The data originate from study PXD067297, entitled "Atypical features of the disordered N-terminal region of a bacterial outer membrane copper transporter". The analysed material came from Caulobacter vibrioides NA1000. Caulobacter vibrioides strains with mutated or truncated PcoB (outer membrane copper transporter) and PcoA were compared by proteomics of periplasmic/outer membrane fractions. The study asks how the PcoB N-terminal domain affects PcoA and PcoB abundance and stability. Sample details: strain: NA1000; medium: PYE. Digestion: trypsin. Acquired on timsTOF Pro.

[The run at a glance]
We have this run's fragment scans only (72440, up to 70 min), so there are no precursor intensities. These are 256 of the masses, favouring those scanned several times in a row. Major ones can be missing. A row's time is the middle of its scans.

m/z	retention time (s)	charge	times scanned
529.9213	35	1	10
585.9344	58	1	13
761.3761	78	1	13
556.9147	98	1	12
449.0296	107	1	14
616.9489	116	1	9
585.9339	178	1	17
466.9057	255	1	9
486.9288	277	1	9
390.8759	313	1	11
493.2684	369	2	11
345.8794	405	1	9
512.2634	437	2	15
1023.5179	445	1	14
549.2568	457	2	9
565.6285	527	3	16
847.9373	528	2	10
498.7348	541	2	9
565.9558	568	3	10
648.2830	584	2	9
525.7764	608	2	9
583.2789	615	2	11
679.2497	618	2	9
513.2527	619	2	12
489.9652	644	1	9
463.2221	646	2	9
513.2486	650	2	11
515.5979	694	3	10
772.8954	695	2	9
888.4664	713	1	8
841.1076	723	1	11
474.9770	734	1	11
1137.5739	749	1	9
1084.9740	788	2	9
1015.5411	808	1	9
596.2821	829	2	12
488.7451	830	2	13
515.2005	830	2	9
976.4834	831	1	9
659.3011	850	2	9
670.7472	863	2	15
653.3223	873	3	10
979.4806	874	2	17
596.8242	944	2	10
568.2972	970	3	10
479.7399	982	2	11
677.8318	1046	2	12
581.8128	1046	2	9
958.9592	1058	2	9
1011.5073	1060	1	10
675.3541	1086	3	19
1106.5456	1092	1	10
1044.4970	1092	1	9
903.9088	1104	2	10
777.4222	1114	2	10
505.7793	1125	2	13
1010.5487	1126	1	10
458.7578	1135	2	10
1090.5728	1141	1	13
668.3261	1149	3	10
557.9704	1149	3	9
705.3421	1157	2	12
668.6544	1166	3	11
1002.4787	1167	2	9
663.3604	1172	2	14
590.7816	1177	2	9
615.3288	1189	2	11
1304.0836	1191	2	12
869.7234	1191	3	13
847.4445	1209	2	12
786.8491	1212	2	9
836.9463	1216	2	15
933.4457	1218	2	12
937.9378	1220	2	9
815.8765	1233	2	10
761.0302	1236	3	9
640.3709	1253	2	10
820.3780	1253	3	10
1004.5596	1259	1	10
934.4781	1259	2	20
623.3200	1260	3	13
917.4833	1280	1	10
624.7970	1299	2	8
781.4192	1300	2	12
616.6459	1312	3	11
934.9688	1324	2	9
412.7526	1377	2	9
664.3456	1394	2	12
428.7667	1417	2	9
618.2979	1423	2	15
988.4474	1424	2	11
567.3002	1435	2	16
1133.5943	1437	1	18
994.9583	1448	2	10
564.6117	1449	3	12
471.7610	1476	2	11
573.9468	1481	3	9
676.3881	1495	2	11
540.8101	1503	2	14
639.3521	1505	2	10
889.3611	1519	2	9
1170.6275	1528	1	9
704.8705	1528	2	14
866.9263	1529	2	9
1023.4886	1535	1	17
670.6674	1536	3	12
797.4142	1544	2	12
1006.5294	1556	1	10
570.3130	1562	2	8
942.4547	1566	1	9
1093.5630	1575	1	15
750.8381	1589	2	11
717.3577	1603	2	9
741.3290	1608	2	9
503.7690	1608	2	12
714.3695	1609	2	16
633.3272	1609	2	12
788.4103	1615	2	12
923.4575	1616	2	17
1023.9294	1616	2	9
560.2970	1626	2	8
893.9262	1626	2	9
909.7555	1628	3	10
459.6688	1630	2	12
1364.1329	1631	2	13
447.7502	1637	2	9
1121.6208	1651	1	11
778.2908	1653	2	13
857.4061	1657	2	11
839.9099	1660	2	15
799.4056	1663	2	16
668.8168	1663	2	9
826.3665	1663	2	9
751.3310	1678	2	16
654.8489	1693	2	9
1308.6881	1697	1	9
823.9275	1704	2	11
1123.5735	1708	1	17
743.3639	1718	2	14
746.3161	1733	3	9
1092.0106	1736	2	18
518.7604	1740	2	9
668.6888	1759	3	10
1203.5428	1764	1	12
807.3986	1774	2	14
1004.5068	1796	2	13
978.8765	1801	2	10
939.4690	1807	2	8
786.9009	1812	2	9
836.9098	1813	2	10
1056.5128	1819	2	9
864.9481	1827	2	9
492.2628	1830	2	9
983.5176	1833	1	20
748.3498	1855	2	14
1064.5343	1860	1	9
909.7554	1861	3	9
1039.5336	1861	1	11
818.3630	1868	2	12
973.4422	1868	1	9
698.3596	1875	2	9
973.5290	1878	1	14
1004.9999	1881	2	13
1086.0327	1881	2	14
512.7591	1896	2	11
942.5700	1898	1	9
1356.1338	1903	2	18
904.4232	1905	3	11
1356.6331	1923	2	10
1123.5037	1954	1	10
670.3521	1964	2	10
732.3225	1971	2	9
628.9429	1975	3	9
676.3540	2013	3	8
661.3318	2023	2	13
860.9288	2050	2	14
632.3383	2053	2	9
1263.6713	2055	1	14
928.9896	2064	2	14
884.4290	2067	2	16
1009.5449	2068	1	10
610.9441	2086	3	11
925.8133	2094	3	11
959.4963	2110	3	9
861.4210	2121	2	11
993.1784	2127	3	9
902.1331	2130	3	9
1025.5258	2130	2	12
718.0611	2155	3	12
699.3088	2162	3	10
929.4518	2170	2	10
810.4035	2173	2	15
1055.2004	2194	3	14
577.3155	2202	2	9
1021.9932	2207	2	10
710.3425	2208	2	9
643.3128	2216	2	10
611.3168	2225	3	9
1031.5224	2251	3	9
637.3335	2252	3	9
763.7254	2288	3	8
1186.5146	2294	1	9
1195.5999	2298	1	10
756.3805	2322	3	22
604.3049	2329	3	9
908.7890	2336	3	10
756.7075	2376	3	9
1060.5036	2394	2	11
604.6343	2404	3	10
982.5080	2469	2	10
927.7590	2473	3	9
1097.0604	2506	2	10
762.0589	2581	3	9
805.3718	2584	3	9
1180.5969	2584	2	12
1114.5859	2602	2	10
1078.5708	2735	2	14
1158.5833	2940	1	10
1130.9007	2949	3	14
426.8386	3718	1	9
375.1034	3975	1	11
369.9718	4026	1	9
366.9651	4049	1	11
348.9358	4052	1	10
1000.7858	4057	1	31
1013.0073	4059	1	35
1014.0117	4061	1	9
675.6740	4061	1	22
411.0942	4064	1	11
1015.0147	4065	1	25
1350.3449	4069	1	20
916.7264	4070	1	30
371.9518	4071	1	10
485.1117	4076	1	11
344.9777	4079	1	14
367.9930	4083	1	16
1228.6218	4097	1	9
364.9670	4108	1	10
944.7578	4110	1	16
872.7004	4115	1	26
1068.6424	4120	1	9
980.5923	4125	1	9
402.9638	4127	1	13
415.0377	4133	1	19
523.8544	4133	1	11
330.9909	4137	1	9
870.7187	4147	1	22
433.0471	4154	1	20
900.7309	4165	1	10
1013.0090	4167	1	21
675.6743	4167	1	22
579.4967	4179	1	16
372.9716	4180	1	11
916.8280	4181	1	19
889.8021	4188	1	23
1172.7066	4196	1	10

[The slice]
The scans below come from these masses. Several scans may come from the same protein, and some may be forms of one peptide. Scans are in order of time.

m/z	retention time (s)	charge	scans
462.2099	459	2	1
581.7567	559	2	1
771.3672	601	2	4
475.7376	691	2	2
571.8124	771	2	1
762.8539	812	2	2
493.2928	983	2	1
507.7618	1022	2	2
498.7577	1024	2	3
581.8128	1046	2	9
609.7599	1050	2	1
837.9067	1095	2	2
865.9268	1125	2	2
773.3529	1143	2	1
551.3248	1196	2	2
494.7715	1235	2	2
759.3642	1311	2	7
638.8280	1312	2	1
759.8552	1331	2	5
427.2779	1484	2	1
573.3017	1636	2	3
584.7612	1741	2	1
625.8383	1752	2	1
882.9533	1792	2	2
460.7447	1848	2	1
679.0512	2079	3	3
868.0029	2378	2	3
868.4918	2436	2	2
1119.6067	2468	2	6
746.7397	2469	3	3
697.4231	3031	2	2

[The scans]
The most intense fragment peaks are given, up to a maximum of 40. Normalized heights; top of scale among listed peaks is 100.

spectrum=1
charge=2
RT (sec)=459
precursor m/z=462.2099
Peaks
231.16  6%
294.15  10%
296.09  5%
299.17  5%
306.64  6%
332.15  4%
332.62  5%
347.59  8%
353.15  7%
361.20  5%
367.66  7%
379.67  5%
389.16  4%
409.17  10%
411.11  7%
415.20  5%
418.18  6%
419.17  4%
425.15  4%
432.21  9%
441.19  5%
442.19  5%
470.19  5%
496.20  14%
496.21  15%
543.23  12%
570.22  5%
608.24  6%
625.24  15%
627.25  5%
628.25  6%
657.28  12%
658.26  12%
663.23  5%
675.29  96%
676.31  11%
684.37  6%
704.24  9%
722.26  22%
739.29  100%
Putative peptide: AINESDM(+15.99)K
Match probability: 99%
Peak annotations:
739.29: y6
675.29: y6-CH4SO
722.26: y6-NH3
496.21: y4
625.24: y5
409.17: y3
294.15: y2
432.21: y4-CH4SO
418.18: y7-NH3^2+

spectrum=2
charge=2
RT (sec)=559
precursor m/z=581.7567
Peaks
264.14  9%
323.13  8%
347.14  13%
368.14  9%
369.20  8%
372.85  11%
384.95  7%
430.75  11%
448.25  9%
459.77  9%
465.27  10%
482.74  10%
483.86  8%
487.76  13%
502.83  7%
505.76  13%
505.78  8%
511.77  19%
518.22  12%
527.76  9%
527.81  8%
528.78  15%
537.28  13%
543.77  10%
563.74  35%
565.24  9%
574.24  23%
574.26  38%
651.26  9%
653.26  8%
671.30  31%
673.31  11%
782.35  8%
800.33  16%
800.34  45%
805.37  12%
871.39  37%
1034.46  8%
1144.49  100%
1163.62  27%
Putative peptide: QYAEGNMGHR
Match probability: 99%
Peak annotations:
800.34: y7
871.39: y8
671.30: y6
264.14: a2
782.35: y7-H2O
369.20: y3
1034.46: y9

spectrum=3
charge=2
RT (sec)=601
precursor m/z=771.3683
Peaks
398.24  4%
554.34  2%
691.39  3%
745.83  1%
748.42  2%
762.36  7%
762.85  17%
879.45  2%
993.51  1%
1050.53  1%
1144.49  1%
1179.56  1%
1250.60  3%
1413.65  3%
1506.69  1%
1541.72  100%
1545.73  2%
Relative to scan 2, the neutral mass is about 379.22 Da heavier. Shifted by that mass: that scan's y3 to 748.42 (y7 here), y6 to 1050.53 (y10 here), y7 to 1179.56 (y11 here), y8 to 1250.60 (y12 here), y9 to 1413.65 (y13 here).
Putative peptide: QYAEGNMGHRPGPK
Match probability: 99%
Peak annotations:
1541.72: prec
762.85: prec-NH3^2+
762.36: prec-H2O^2+
398.24: y4
691.39: y6
1250.60: y12
1413.65: y13
554.34: y5
748.42: y7
879.45: y8
993.51: y9
1179.56: y11
1050.53: y10
1144.49: b10

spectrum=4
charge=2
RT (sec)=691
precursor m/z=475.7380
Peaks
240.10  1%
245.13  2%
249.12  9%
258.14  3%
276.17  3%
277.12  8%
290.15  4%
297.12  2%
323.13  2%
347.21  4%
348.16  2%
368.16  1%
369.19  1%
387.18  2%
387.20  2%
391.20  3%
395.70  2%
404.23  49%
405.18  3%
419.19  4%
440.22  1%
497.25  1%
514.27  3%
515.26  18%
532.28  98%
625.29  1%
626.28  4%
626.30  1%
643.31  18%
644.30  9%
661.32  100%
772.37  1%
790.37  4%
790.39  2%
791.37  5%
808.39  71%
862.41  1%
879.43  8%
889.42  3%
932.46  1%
Putative peptide: AAFEQGATR
Match probability: 99%
Peak annotations:
661.32: y6
532.28: y5
808.39: y7
404.23: y4
643.31: y6-H2O
515.26: y5-NH3
644.30: y6-NH3
249.12: FE-CO internal
277.12: FE internal
879.43: y8
791.37: y7-NH3
290.15: b3
347.21: y3
419.19: b4
276.17: y2
514.27: y5-H2O
405.18: FEQ internal
391.20: a4
395.70: y7-H2O^2+
348.16: AFE internal
387.20: y4-NH3
790.39: y7-H2O
862.41: y8-NH3
440.22: y8^2+

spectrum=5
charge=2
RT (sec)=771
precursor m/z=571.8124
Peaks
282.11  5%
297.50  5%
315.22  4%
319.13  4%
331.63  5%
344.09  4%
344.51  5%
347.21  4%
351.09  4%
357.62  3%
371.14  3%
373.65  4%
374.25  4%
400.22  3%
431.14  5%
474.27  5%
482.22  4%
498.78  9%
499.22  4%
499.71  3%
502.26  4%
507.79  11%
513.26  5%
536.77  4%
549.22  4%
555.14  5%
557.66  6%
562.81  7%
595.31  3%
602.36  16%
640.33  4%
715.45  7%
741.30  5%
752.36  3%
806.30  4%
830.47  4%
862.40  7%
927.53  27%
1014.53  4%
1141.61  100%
Putative peptide: AGSPDIVEARK
Match probability: 99%
Peak annotations:
927.53: y8
602.36: y5
507.79: y9^2+
498.78: y9-H2O^2+
715.45: y6
562.81: prec-H2O^2+
374.25: y3
640.33: b7
830.47: y7

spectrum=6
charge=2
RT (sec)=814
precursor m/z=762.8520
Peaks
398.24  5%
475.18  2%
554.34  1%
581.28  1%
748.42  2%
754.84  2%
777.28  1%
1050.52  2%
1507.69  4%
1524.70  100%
Compared with scan 3, this peptide measures about 17.03 Da lighter. The peaks in common include scan 3's y4, y5, y7 and y10.
Putative peptide: (-17.03)-QYAEGNMGHRPGPK
Match probability: 90%
Peak annotations:
1524.70: prec
398.24: y4
748.42: y7
475.18: b4
1050.52: y10
554.34: y5
581.28: y11-H2O^2+
777.28: b7

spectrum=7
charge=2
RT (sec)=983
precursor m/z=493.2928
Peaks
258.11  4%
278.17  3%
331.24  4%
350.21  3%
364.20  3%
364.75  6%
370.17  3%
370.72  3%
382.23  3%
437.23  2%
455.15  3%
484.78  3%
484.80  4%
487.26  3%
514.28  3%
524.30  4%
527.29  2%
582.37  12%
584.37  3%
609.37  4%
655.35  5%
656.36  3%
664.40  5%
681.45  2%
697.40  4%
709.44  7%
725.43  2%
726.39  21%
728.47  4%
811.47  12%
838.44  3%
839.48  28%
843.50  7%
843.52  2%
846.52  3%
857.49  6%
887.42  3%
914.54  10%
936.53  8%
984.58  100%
Putative peptide: AADIRQALK
Match probability: 95%
Peak annotations:
839.48: b8
726.39: b7
914.54: y8
843.50: y7
364.75: y6^2+
655.35: b6
258.11: b3
728.47: y6
484.78: prec-NH3^2+
527.29: b5

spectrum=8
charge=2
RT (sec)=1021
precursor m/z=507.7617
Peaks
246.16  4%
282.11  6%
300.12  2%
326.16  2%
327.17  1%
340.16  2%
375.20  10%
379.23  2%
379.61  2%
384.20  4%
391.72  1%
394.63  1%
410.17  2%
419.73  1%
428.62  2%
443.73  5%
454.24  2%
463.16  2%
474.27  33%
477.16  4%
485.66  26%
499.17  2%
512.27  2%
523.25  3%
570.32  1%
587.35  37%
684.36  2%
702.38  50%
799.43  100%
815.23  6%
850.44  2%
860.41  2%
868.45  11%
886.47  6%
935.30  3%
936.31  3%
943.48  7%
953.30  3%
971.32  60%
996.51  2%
Against scan 5, this peptide measures about 128.10 Da lighter. Shifted by that mass, divided by the ion's charge: that scan's y5 to 474.27 (y4 here), y6 to 587.35 (y5 here), y7 to 702.38 (y6 here), y8 to 799.43 (y7 here), y9^2+ to 443.73 (y8^2+ here).
Putative peptide: AGSPDIVEAR
Match probability: 99%
Peak annotations:
799.43: y7
702.38: y6
587.35: y5
474.27: y4
868.45: y8-H2O
375.20: y3
943.48: y9
282.11: SPD-H2O internal
886.47: y8
443.73: y8^2+
246.16: y2
523.25: b6-H2O
410.17: b5-H2O
684.36: y6-H2O
300.12: SPD internal
570.32: y5-NH3

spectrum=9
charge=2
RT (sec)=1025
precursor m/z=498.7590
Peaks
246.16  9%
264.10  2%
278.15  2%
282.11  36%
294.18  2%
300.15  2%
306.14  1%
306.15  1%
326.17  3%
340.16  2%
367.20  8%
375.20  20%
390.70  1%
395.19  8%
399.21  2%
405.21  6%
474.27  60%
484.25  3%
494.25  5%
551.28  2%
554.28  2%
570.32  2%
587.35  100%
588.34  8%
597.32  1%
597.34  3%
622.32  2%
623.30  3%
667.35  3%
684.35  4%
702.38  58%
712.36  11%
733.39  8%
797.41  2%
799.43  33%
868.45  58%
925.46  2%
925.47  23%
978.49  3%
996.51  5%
Against scan 8, the neutral mass is about 18.01 Da lighter. Shared peaks include that scan's y2, y3, y4, y5, y6 and y7. Shifted by that mass: that scan's y8 to 868.45, y9 to 925.47.
Putative peptide: AGS(-18.01)PDIVEAR
Match probability: 90%
Peak annotations:
587.35: y5
474.27: y4
868.45: y8
702.38: y6
282.11: S(-18.01)PD internal
799.43: y7
925.47: y9
375.20: y3
246.16: y2
395.19: S(-18.01)PDI internal
996.51: prec
326.17: PDI internal
554.28: PDIVE internal
570.32: y5-NH3
622.32: b7
264.10: S(-18.01)PD-H2O internal
294.18: y5^2+

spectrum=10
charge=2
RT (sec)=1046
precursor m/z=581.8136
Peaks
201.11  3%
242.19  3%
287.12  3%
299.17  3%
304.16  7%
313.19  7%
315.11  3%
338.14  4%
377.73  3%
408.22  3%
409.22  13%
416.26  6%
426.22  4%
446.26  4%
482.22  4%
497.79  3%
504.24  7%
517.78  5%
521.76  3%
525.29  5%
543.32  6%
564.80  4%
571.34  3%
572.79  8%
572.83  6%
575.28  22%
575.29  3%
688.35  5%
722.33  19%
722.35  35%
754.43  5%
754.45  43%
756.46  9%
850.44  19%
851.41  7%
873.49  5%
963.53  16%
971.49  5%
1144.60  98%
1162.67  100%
Putative peptide: QALKFAAEER
Match probability: 99%
Peak annotations:
722.35: y6
575.28: y5
850.44: y7
963.53: y8
504.24: y4
313.19: b3
304.16: y2
517.78: y9^2+

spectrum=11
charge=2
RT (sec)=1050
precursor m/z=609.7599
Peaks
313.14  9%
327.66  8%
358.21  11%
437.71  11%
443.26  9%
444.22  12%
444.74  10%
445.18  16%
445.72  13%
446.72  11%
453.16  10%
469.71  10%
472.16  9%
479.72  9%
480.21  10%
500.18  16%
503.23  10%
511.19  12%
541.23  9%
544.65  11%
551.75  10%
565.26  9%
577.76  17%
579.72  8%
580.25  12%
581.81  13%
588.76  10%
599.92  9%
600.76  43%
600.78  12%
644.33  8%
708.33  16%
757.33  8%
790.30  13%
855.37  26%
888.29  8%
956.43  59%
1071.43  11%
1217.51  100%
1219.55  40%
Putative peptide: FDTM(+15.99)VTM(+15.99)ADR
Match probability: 90%
Peak annotations:
956.43: y8
600.76: prec-H2O^2+
855.37: y7
577.76: prec-CH4SO^2+
708.33: y6
511.19: b4
444.22: y4-CH4SO
1071.43: y9
469.71: y8-H2O^2+
644.33: y6-CH4SO

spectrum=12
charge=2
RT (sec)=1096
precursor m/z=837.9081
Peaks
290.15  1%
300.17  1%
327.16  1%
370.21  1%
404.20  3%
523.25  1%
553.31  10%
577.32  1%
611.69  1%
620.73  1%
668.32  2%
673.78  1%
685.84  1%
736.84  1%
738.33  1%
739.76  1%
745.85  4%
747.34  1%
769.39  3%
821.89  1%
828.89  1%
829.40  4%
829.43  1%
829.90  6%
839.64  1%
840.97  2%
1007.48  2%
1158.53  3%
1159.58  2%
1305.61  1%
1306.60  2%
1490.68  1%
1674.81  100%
Putative peptide: AINAFSNSTTN(+0.98)SYKR
Match probability: 85%
Competing matches: something else, 15%
Peak annotations:
1674.81: prec
553.31: y4
829.90: prec-NH3^2+ iso1
829.40: prec-NH3^2+
745.85: y13^2+
1158.53: y10
769.39: y6
1306.60: y11 iso1
1007.48: b10
1305.61: y11
828.89: prec-H2O^2+
1490.68: y13
736.84: y13-H2O^2+
370.21: b4

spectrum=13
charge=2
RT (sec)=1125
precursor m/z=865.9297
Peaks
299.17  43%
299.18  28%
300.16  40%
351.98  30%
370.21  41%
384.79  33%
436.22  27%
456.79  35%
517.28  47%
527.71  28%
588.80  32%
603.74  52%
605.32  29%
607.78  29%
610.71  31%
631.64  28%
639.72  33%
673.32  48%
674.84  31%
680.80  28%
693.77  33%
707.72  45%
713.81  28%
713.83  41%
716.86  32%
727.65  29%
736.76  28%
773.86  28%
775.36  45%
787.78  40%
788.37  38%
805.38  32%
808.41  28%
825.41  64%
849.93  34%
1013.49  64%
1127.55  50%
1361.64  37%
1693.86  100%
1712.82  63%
Relative to scan 12, this peptide measures about 56.04 Da heavier. The peaks in common include scan 12's b4. Shifted by that mass, divided by the ion's charge: scan 12's y11 to 1361.64, y13^2+ to 773.86.
Putative peptide: AINAFSNSTTNSYK(+57.02)R
Match probability: 65%
Competing matches: something else, 35%
Peak annotations:
1013.49: y8
825.41: y6
1127.55: y9
517.28: b5
299.17: b3
370.21: b4
788.37: b8-NH3
1361.64: y11
805.38: b8
716.86: y12^2+
773.86: y13^2+
436.22: SYK(+57.02) internal

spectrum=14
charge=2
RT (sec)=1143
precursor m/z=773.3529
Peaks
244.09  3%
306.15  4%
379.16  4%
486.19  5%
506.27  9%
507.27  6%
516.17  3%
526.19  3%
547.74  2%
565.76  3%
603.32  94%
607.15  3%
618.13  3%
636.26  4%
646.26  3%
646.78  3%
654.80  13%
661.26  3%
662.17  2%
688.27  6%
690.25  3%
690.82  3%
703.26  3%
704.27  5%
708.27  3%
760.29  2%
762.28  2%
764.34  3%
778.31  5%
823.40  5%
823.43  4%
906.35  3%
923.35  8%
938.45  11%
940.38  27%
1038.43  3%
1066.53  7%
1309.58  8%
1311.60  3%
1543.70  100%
Putative peptide: YAASDQSGYPPAYR
Match probability: 90%
Peak annotations:
603.32: y5
506.27: y4
823.40: y7
636.26: b6
306.15: b3
1311.60: y12
764.34: prec-H2O^2+

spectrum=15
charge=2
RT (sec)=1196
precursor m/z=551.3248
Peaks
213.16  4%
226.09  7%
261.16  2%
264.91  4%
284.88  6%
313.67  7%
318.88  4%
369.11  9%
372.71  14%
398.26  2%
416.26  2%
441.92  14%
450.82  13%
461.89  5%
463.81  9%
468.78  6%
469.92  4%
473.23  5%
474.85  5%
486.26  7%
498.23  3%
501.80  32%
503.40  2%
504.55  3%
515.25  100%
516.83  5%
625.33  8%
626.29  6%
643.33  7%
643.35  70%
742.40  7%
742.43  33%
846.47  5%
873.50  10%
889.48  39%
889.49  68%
Putative peptide: VLFVKPNER
Match probability: 99%
Peak annotations:
515.25: y4
643.35: y5
889.49: y7
742.43: y6
501.80: y8^2+
625.33: y5-H2O
213.16: b2
498.23: y4-NH3
261.16: LF internal

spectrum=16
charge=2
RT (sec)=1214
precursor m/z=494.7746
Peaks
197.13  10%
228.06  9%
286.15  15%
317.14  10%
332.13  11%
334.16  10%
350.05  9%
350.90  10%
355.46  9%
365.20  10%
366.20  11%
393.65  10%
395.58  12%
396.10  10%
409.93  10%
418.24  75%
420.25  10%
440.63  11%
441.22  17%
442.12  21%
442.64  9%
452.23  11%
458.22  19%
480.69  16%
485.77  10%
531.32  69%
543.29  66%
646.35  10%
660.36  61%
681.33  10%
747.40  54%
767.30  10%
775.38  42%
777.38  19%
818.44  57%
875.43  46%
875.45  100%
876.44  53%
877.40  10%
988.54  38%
Putative peptide: LGASEISGVR
Match probability: 99%
Peak annotations:
875.45: y9
418.24: y4
531.32: y5
660.36: y6
818.44: y8
747.40: y7
988.54: prec
458.22: b5
365.20: y7-H2O^2+
485.77: prec-H2O^2+

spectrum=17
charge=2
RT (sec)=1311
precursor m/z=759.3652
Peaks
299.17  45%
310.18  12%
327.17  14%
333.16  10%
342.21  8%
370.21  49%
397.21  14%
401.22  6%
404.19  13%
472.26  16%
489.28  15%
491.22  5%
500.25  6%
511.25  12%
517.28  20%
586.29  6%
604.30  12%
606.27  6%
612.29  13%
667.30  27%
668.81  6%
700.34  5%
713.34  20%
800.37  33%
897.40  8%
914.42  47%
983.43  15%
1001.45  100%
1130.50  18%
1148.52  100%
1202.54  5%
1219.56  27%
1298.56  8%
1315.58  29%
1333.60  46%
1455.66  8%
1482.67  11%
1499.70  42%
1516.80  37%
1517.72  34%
Compared with scan 12, this peptide measures about 157.09 Da lighter. Shared peaks include scan 12's b4. Moved by the same mass, divided by the ion's charge: scan 12's y6 to 612.29 (y5 here), y10 to 1001.45 (y9 here), y11 to 1148.52 (y10 here), y13 to 1333.60 (y12 here), y13^2+ to 667.30 (y12^2+ here).
Putative peptide: AINAFSNSTTNSYK
Match probability: 99%
Peak annotations:
1148.52: y10
1001.45: y9
370.21: b4
914.42: y8
1333.60: y12
299.17: b3
1517.72: prec
800.37: y7
1315.58: y12-H2O
1219.56: y11
667.30: y12^2+
713.34: y6
517.28: b5
1130.50: y10-H2O
489.28: a5
983.43: y9-H2O
397.21: y3
612.29: y5
511.25: y4
310.18: y2
604.30: b6
333.16: NAF internal
897.40: y8-NH3
342.21: a4
500.25: b5-NH3
586.29: b6-H2O
700.34: b7-H2O
1202.54: y11-NH3

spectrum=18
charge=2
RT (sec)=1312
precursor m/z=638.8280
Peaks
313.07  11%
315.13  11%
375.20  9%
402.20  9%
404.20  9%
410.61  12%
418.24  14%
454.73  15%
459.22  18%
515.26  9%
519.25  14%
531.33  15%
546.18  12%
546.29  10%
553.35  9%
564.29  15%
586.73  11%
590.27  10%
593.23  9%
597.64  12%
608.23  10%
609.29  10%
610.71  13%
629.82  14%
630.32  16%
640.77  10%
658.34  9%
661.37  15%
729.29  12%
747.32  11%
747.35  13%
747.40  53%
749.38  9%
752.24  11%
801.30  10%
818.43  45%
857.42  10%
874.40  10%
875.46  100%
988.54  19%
Relative to scan 16, the neutral mass is about 288.11 Da heavier. Shared peaks include scan 16's y4, y5, y7, y8 and y9.
Putative peptide: SSNLGASEISGVR
Match probability: 99%
Peak annotations:
875.46: y9
747.40: y7
818.43: y8
988.54: y10
459.22: b5
630.32: prec-NH3^2+
531.33: y5
629.82: prec-H2O^2+
418.24: y4
729.29: b8-NH3
402.20: b4

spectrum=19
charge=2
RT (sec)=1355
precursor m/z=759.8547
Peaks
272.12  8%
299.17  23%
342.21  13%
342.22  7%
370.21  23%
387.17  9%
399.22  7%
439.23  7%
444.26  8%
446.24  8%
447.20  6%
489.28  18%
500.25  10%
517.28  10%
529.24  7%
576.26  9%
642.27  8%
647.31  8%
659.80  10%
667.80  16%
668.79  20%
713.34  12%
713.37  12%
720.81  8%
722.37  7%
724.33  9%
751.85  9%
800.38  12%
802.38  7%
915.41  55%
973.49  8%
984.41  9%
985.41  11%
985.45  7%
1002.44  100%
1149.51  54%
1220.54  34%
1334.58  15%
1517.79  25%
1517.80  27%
Against scan 17, the neutral mass is about 0.98 Da heavier. Recurring here: that scan's b3, b4, b5, y6 and y7. Moved by the same mass: that scan's y8 to 915.41, y9 to 1002.44, y10 to 1149.51, y11 to 1220.54, y12 to 1334.58.
Putative peptide: AINAFSN(+0.98)STTNSYK
Match probability: 98%
Peak annotations:
1002.44: y9
915.41: y8
1149.51: y10
1220.54: y11
299.17: b3
370.21: b4
489.28: a5
667.80: y12^2+
1334.58: y12
342.21: a4
800.38: y7
713.34: y6
985.41: y9-NH3
517.28: b5
500.25: b5-NH3
724.33: y13^2+

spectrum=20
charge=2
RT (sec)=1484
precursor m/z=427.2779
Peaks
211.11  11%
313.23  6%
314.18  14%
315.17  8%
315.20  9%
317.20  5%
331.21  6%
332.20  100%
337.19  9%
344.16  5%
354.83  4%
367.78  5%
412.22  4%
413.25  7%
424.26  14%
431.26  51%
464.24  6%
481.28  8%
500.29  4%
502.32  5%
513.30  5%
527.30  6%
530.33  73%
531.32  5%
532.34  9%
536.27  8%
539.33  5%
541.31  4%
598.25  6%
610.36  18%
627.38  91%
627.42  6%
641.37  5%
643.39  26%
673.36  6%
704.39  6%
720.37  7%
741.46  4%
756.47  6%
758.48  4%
Putative peptide: LIPVVQGK
Match probability: 99%
Peak annotations:
332.20: y3
627.38: y6
530.33: y5
431.26: y4
610.36: y6-NH3
314.18: y3-H2O
315.17: y3-NH3
481.28: PVVQG internal
413.25: y4-H2O
513.30: y5-NH3

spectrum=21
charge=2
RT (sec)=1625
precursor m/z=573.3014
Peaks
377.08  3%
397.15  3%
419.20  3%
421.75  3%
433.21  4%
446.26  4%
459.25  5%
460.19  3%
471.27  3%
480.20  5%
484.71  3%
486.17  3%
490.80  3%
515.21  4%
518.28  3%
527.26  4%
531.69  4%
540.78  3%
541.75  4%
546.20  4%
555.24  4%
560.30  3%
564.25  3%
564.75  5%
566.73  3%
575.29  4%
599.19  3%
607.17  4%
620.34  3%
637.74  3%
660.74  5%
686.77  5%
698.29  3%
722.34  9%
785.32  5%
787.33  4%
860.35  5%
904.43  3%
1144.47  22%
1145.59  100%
Putative peptide: (-17.03)-QALKFAAEER
Match probability: 90%
Peak annotations:
1145.59: prec
722.34: y6
575.29: y5
433.21: y3

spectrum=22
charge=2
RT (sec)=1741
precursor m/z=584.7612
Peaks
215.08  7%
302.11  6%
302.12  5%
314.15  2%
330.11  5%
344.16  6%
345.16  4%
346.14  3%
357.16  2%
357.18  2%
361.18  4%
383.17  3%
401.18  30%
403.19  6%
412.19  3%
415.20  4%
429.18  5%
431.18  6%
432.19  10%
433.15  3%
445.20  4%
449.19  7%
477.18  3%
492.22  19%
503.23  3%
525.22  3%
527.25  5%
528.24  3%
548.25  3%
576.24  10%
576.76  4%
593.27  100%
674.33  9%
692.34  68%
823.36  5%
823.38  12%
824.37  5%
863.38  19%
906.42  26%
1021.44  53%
Putative peptide: FDT(-18.01)MVTMADR
Match probability: 85%
Competing matches: something else, 15%
Peak annotations:
593.27: y5
692.34: y6
1021.44: y9
906.42: y8
492.22: y4
823.38: y7
576.24: b5
674.33: y6-H2O
215.08: T(-18.01)M internal
449.19: a4
403.19: y7-H2O^2+
344.16: y3-NH3
429.18: DT(-18.01)MV internal
330.11: DT(-18.01)M internal
445.20: y8-NH3^2+
361.18: y3
415.20: T(-18.01)MVT internal
346.14: b3
412.19: y7^2+
548.25: a5
477.18: b4
314.15: T(-18.01)MV internal

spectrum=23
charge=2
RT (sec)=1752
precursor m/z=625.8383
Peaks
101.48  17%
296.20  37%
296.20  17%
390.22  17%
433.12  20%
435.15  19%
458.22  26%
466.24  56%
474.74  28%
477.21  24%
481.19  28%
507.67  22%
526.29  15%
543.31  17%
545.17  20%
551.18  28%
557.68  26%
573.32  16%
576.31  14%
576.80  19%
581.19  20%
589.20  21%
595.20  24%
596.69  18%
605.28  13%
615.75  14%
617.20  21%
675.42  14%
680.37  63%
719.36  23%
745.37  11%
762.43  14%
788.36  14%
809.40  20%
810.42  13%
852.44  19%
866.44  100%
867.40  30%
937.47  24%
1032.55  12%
Putative peptide: VTLAGETIYGAR
Match probability: 90%
Peak annotations:
866.44: y8
680.37: y6
466.24: y4
296.20: b3-H2O
937.47: y9
576.31: y11^2+
1032.55: y10-H2O

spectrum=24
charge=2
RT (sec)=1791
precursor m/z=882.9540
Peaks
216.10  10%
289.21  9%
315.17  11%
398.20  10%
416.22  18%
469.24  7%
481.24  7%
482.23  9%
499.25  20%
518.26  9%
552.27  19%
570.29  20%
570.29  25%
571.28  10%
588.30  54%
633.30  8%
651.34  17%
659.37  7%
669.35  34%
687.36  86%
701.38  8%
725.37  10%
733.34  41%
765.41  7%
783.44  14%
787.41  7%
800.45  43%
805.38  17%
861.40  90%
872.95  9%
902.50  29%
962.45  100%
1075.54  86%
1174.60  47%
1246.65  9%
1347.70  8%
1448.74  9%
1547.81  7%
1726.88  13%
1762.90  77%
Putative peptide: DVPAFERM(+15.99)LVENGLR as its M+3 isotope
Match probability: 35%
Competing matches: something else, 65%
Peak annotations:
962.45: b8
1075.54: b9
1174.60: b10
783.44: y7-NH3
872.95: prec-NH3^2+
765.41: y13-H2O^2+
1547.81: y13

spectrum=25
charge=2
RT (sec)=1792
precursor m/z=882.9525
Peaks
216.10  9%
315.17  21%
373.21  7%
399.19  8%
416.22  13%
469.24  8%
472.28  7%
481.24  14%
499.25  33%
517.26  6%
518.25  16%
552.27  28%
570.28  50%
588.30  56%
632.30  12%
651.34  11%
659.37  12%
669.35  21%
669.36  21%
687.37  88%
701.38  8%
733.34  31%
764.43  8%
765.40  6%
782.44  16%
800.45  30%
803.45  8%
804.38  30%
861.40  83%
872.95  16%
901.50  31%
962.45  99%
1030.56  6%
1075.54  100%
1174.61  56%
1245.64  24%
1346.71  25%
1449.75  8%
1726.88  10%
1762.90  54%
Putative peptide: no confident match

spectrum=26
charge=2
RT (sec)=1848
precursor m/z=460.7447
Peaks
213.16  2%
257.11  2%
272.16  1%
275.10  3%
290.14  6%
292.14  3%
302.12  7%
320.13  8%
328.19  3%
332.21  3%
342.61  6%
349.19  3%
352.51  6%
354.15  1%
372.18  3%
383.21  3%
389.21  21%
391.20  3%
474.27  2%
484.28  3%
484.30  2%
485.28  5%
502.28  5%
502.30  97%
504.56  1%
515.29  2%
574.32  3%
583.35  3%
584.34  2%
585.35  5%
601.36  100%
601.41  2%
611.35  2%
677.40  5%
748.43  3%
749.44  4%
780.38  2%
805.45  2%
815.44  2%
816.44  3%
Putative peptide: DGFVIVDR
Match probability: 99%
Peak annotations:
601.36: y5
502.30: y4
389.21: y3
302.12: b3-H2O
290.14: y2
583.35: y5-H2O
748.43: y6
372.18: y3-NH3
213.16: VI internal
805.45: y7
584.34: y5-NH3

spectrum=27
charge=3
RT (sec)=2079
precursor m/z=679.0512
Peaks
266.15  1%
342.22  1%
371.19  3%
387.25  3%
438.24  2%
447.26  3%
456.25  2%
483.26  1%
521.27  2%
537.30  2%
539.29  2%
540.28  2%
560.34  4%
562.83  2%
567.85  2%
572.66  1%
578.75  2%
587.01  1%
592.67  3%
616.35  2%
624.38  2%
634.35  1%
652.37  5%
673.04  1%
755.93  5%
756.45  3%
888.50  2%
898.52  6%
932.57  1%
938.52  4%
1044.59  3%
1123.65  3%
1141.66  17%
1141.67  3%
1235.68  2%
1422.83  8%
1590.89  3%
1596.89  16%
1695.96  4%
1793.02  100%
Putative peptide: LEPVSSPAIPNGTLVIKDGK
Match probability: 90%
Peak annotations:
1793.02: y18
1141.66: y11
1596.89: y16
1422.83: y14
1695.96: y17
560.34: y5
1123.65: y11-H2O
371.19: PVSS internal
447.26: y4
1044.59: y10
888.50: y18-NH3^2+
483.26: PNGTL internal
673.04: prec-H2O^3+

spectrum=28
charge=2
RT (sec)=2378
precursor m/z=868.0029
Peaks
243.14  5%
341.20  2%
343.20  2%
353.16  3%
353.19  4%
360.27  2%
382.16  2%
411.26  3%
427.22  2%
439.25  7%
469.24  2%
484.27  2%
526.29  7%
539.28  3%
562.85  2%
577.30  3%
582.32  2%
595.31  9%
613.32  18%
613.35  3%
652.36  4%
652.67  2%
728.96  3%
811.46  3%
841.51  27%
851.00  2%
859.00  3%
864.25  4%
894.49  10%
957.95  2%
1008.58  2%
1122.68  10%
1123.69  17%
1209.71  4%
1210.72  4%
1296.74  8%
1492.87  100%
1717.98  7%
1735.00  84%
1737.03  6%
Relative to scan 27, this peptide measures about 300.14 Da lighter. Shifted by that mass: scan 27's y11 to 841.51 (y8 here), y14 to 1122.68 (y11 here), y16 to 1296.74 (y13 here), y18 to 1492.87 (y15 here).
Putative peptide: LEPVSSPAIPNGTLVIK
Match probability: 90%
Peak annotations:
1492.87: y15
1735.00: prec
841.51: y8
613.32: b6
1122.68: y11
894.49: b9
595.31: b6-H2O
1296.74: y13
526.29: b5
439.25: b4
243.14: b2
1210.72: y12 iso1
1209.71: y12
859.00: prec-H2O^2+
811.46: y16^2+
582.32: PNGTLV internal

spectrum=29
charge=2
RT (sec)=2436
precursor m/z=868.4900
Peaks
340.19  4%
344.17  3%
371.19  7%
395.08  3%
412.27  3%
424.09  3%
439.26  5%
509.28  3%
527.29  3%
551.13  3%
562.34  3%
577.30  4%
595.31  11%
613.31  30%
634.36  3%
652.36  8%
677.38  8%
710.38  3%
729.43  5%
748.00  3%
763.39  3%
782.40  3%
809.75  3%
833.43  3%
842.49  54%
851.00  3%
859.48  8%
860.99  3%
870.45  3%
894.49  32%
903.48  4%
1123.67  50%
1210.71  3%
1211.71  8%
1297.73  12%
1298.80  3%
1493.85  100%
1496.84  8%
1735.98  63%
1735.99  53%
Against scan 28, this peptide measures about 0.97 Da heavier. Recurring here: scan 28's b4, b6 and b9. Shifted by that mass: that scan's y8 to 842.49, y11 to 1123.67, y12 to 1210.71, y13 to 1297.73, y15 to 1493.85.
Putative peptide: LEPVSSPAIPN(+0.98)GTLVIK
Match probability: 75%
Competing matches: something else, 25%
Peak annotations:
1493.85: y15
842.49: y8
1735.99: prec
1123.67: y11
894.49: b9
613.31: b6
1297.73: y13
595.31: b6-H2O
859.48: prec-H2O^2+
439.26: b4
340.19: b3
562.34: y11^2+
763.39: b8-H2O
710.38: b7
1210.71: y12

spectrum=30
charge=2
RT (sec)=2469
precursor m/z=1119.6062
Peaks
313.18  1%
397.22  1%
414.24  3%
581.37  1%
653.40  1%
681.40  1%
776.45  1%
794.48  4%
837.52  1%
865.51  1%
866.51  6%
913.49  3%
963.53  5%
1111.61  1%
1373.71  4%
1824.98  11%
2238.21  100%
Putative peptide: GGVVTPGLIAPSSNLGASEISGVR
Match probability: 60%
Competing matches: something else, 40%
Peak annotations:
2238.21: prec
1824.98: y19
963.53: y20^2+
794.48: b9
1373.71: y14
414.24: b5
653.40: a8
837.52: a10
313.18: b4
865.51: b10
681.40: b8

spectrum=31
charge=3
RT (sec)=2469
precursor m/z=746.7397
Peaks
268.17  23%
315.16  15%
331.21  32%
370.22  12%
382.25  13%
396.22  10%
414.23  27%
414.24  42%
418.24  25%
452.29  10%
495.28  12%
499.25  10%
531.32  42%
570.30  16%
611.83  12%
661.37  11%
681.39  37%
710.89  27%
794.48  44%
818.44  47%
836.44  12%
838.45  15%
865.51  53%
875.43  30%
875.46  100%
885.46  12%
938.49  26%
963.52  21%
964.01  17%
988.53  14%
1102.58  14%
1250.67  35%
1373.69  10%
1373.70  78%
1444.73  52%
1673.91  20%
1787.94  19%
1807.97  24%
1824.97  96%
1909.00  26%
Compared with scan 18, this peptide measures about 961.56 Da heavier. Shared peaks include that scan's y4, y5, y8 and y9.
Putative peptide: GGVVTPGLIAPSSNLGASEISGVR
Match probability: 99%
Peak annotations:
875.46: y9
1824.97: y19
1373.70: y14
865.51: b10
1444.73: y15
818.44: y8
794.48: b9
531.32: y5
681.39: b8
1250.67: b14
331.21: y3
414.23: b5
1909.00: y20-NH3
418.24: y4
1807.97: y19-NH3
268.17: PGL internal
963.52: y20^2+
315.16: SNL internal
1102.58: y11
452.29: PGLIA internal
396.22: b5-H2O
499.25: PSSNL internal

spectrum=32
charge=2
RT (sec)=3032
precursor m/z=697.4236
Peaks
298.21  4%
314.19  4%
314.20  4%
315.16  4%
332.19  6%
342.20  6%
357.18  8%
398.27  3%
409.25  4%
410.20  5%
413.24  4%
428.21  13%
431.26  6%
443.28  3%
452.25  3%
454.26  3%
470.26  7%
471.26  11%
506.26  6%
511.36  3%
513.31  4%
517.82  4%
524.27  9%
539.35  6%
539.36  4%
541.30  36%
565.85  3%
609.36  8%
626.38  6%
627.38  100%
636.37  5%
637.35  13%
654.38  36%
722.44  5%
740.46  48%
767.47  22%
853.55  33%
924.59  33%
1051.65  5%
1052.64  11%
Relative to scan 20, the neutral mass is about 540.29 Da heavier. Recurring here: that scan's y3, y4 and y6.
Putative peptide: LDLQALIPVVQGK
Match probability: 99%
Peak annotations:
627.38: y6
740.46: y7
541.30: b5
654.38: b6
853.55: y8
924.59: y9
767.47: b7
428.21: DLQA internal
637.35: b6-NH3
1052.64: y10
524.27: b5-NH3
470.26: b4
342.20: b3
332.19: y3
431.26: y4
636.37: b6-H2O
314.20: a3
315.16: y3-NH3
314.19: y6^2+
298.21: ALI internal
452.25: b4-H2O

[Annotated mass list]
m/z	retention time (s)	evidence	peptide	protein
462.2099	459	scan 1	AINESDM(+15.99)K	glnA
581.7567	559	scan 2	QYAEGNMGHR	glnA
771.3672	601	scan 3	QYAEGNMGHRPGPK	glnA
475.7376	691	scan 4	AAFEQGATR	Imidazolonepropionase related amidohydrolase (A0A0H3C8U8)
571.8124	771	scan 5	AGSPDIVEARK	Imidazolonepropionase related amidohydrolase (A0A0H3C8U8)
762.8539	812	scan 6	(-17.03)-QYAEGNMGHRPGPK	glnA
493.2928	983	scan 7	AADIRQALK	Imidazolonepropionase related amidohydrolase (A0A0H3C8U8)
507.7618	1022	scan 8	AGSPDIVEAR	Imidazolonepropionase related amidohydrolase (A0A0H3C8U8)
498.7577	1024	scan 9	AGS(-18.01)PDIVEAR	Imidazolonepropionase related amidohydrolase (A0A0H3C8U8)
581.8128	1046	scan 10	QALKFAAEER	Imidazolonepropionase related amidohydrolase (A0A0H3C8U8)
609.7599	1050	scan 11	FDTM(+15.99)VTM(+15.99)ADR	glnA
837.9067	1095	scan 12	AINAFSNSTTN(+0.98)SYKR	glnA
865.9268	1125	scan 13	AINAFSNSTTNSYK(+57.02)R (uncertain)	glnA, if the peptide is right
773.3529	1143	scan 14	YAASDQSGYPPAYR	a variant or close relative of Imidazolonepropionase related amidohydrolase (A0A0H3C8U8)
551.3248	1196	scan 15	VLFVKPNER	Type IV secretory pathway, VirB9 channel protein (A0A0H3CCA3)
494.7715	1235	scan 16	LGASEISGVR	Imidazolonepropionase related amidohydrolase (A0A0H3C8U8)
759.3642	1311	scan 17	AINAFSNSTTNSYK	glnA
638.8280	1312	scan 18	SSNLGASEISGVR	Imidazolonepropionase related amidohydrolase (A0A0H3C8U8)
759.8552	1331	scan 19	AINAFSN(+0.98)STTNSYK	glnA
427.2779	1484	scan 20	LIPVVQGK	Imidazolonepropionase related amidohydrolase (A0A0H3C8U8)
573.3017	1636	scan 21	(-17.03)-QALKFAAEER	Imidazolonepropionase related amidohydrolase (A0A0H3C8U8)
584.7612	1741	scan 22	FDT(-18.01)MVTMADR	glnA
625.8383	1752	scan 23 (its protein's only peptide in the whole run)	VTLAGETIYGAR	CC_1326 (rests on one peptide)
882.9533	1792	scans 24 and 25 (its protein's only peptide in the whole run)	DVPAFERM(+15.99)LVENGLR as its M+3 isotope (only a guess)	ppk2, if the peptide is right (rests on one peptide)
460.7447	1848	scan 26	DGFVIVDR	Type IV secretory pathway, VirB9 channel protein (A0A0H3CCA3)
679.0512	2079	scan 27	LEPVSSPAIPNGTLVIKDGK	Imidazolonepropionase related amidohydrolase (A0A0H3C8U8)
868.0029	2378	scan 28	LEPVSSPAIPNGTLVIK	Imidazolonepropionase related amidohydrolase (A0A0H3C8U8)
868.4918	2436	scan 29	LEPVSSPAIPN(+0.98)GTLVIK (uncertain)	Imidazolonepropionase related amidohydrolase (A0A0H3C8U8), if the peptide is right
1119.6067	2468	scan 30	GGVVTPGLIAPSSNLGASEISGVR (uncertain)	Imidazolonepropionase related amidohydrolase (A0A0H3C8U8), if the peptide is right
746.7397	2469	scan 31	GGVVTPGLIAPSSNLGASEISGVR	Imidazolonepropionase related amidohydrolase (A0A0H3C8U8)
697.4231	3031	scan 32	LDLQALIPVVQGK	Imidazolonepropionase related amidohydrolase (A0A0H3C8U8)

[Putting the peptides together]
- Scans 1, 2, 3, 6, 11, 12, 17, 19 and 22: 6 peptides of Glutamine synthetase (glnA, A0A0H3C9D7). These scans cover residues 61-68, 165-178, 226-235 and 308-322 of its 469 residues. Scan 13 may belong here too.
- Scans 4, 5, 7, 8, 9, 10, 14, 16, 18, 20, 21, 27, 28, 31 and 32: 13 peptides of Imidazolonepropionase related amidohydrolase (CCNA_02051, A0A0H3C8U8) or of its close relatives. Scans 29 and 30 may belong here too.
- Scans 15 and 26: 2 peptides of Type IV secretory pathway, VirB9 channel protein (CCNA_02503, A0A0H3CCA3). These scans cover residues 83-91 and 209-216 of its 252 residues.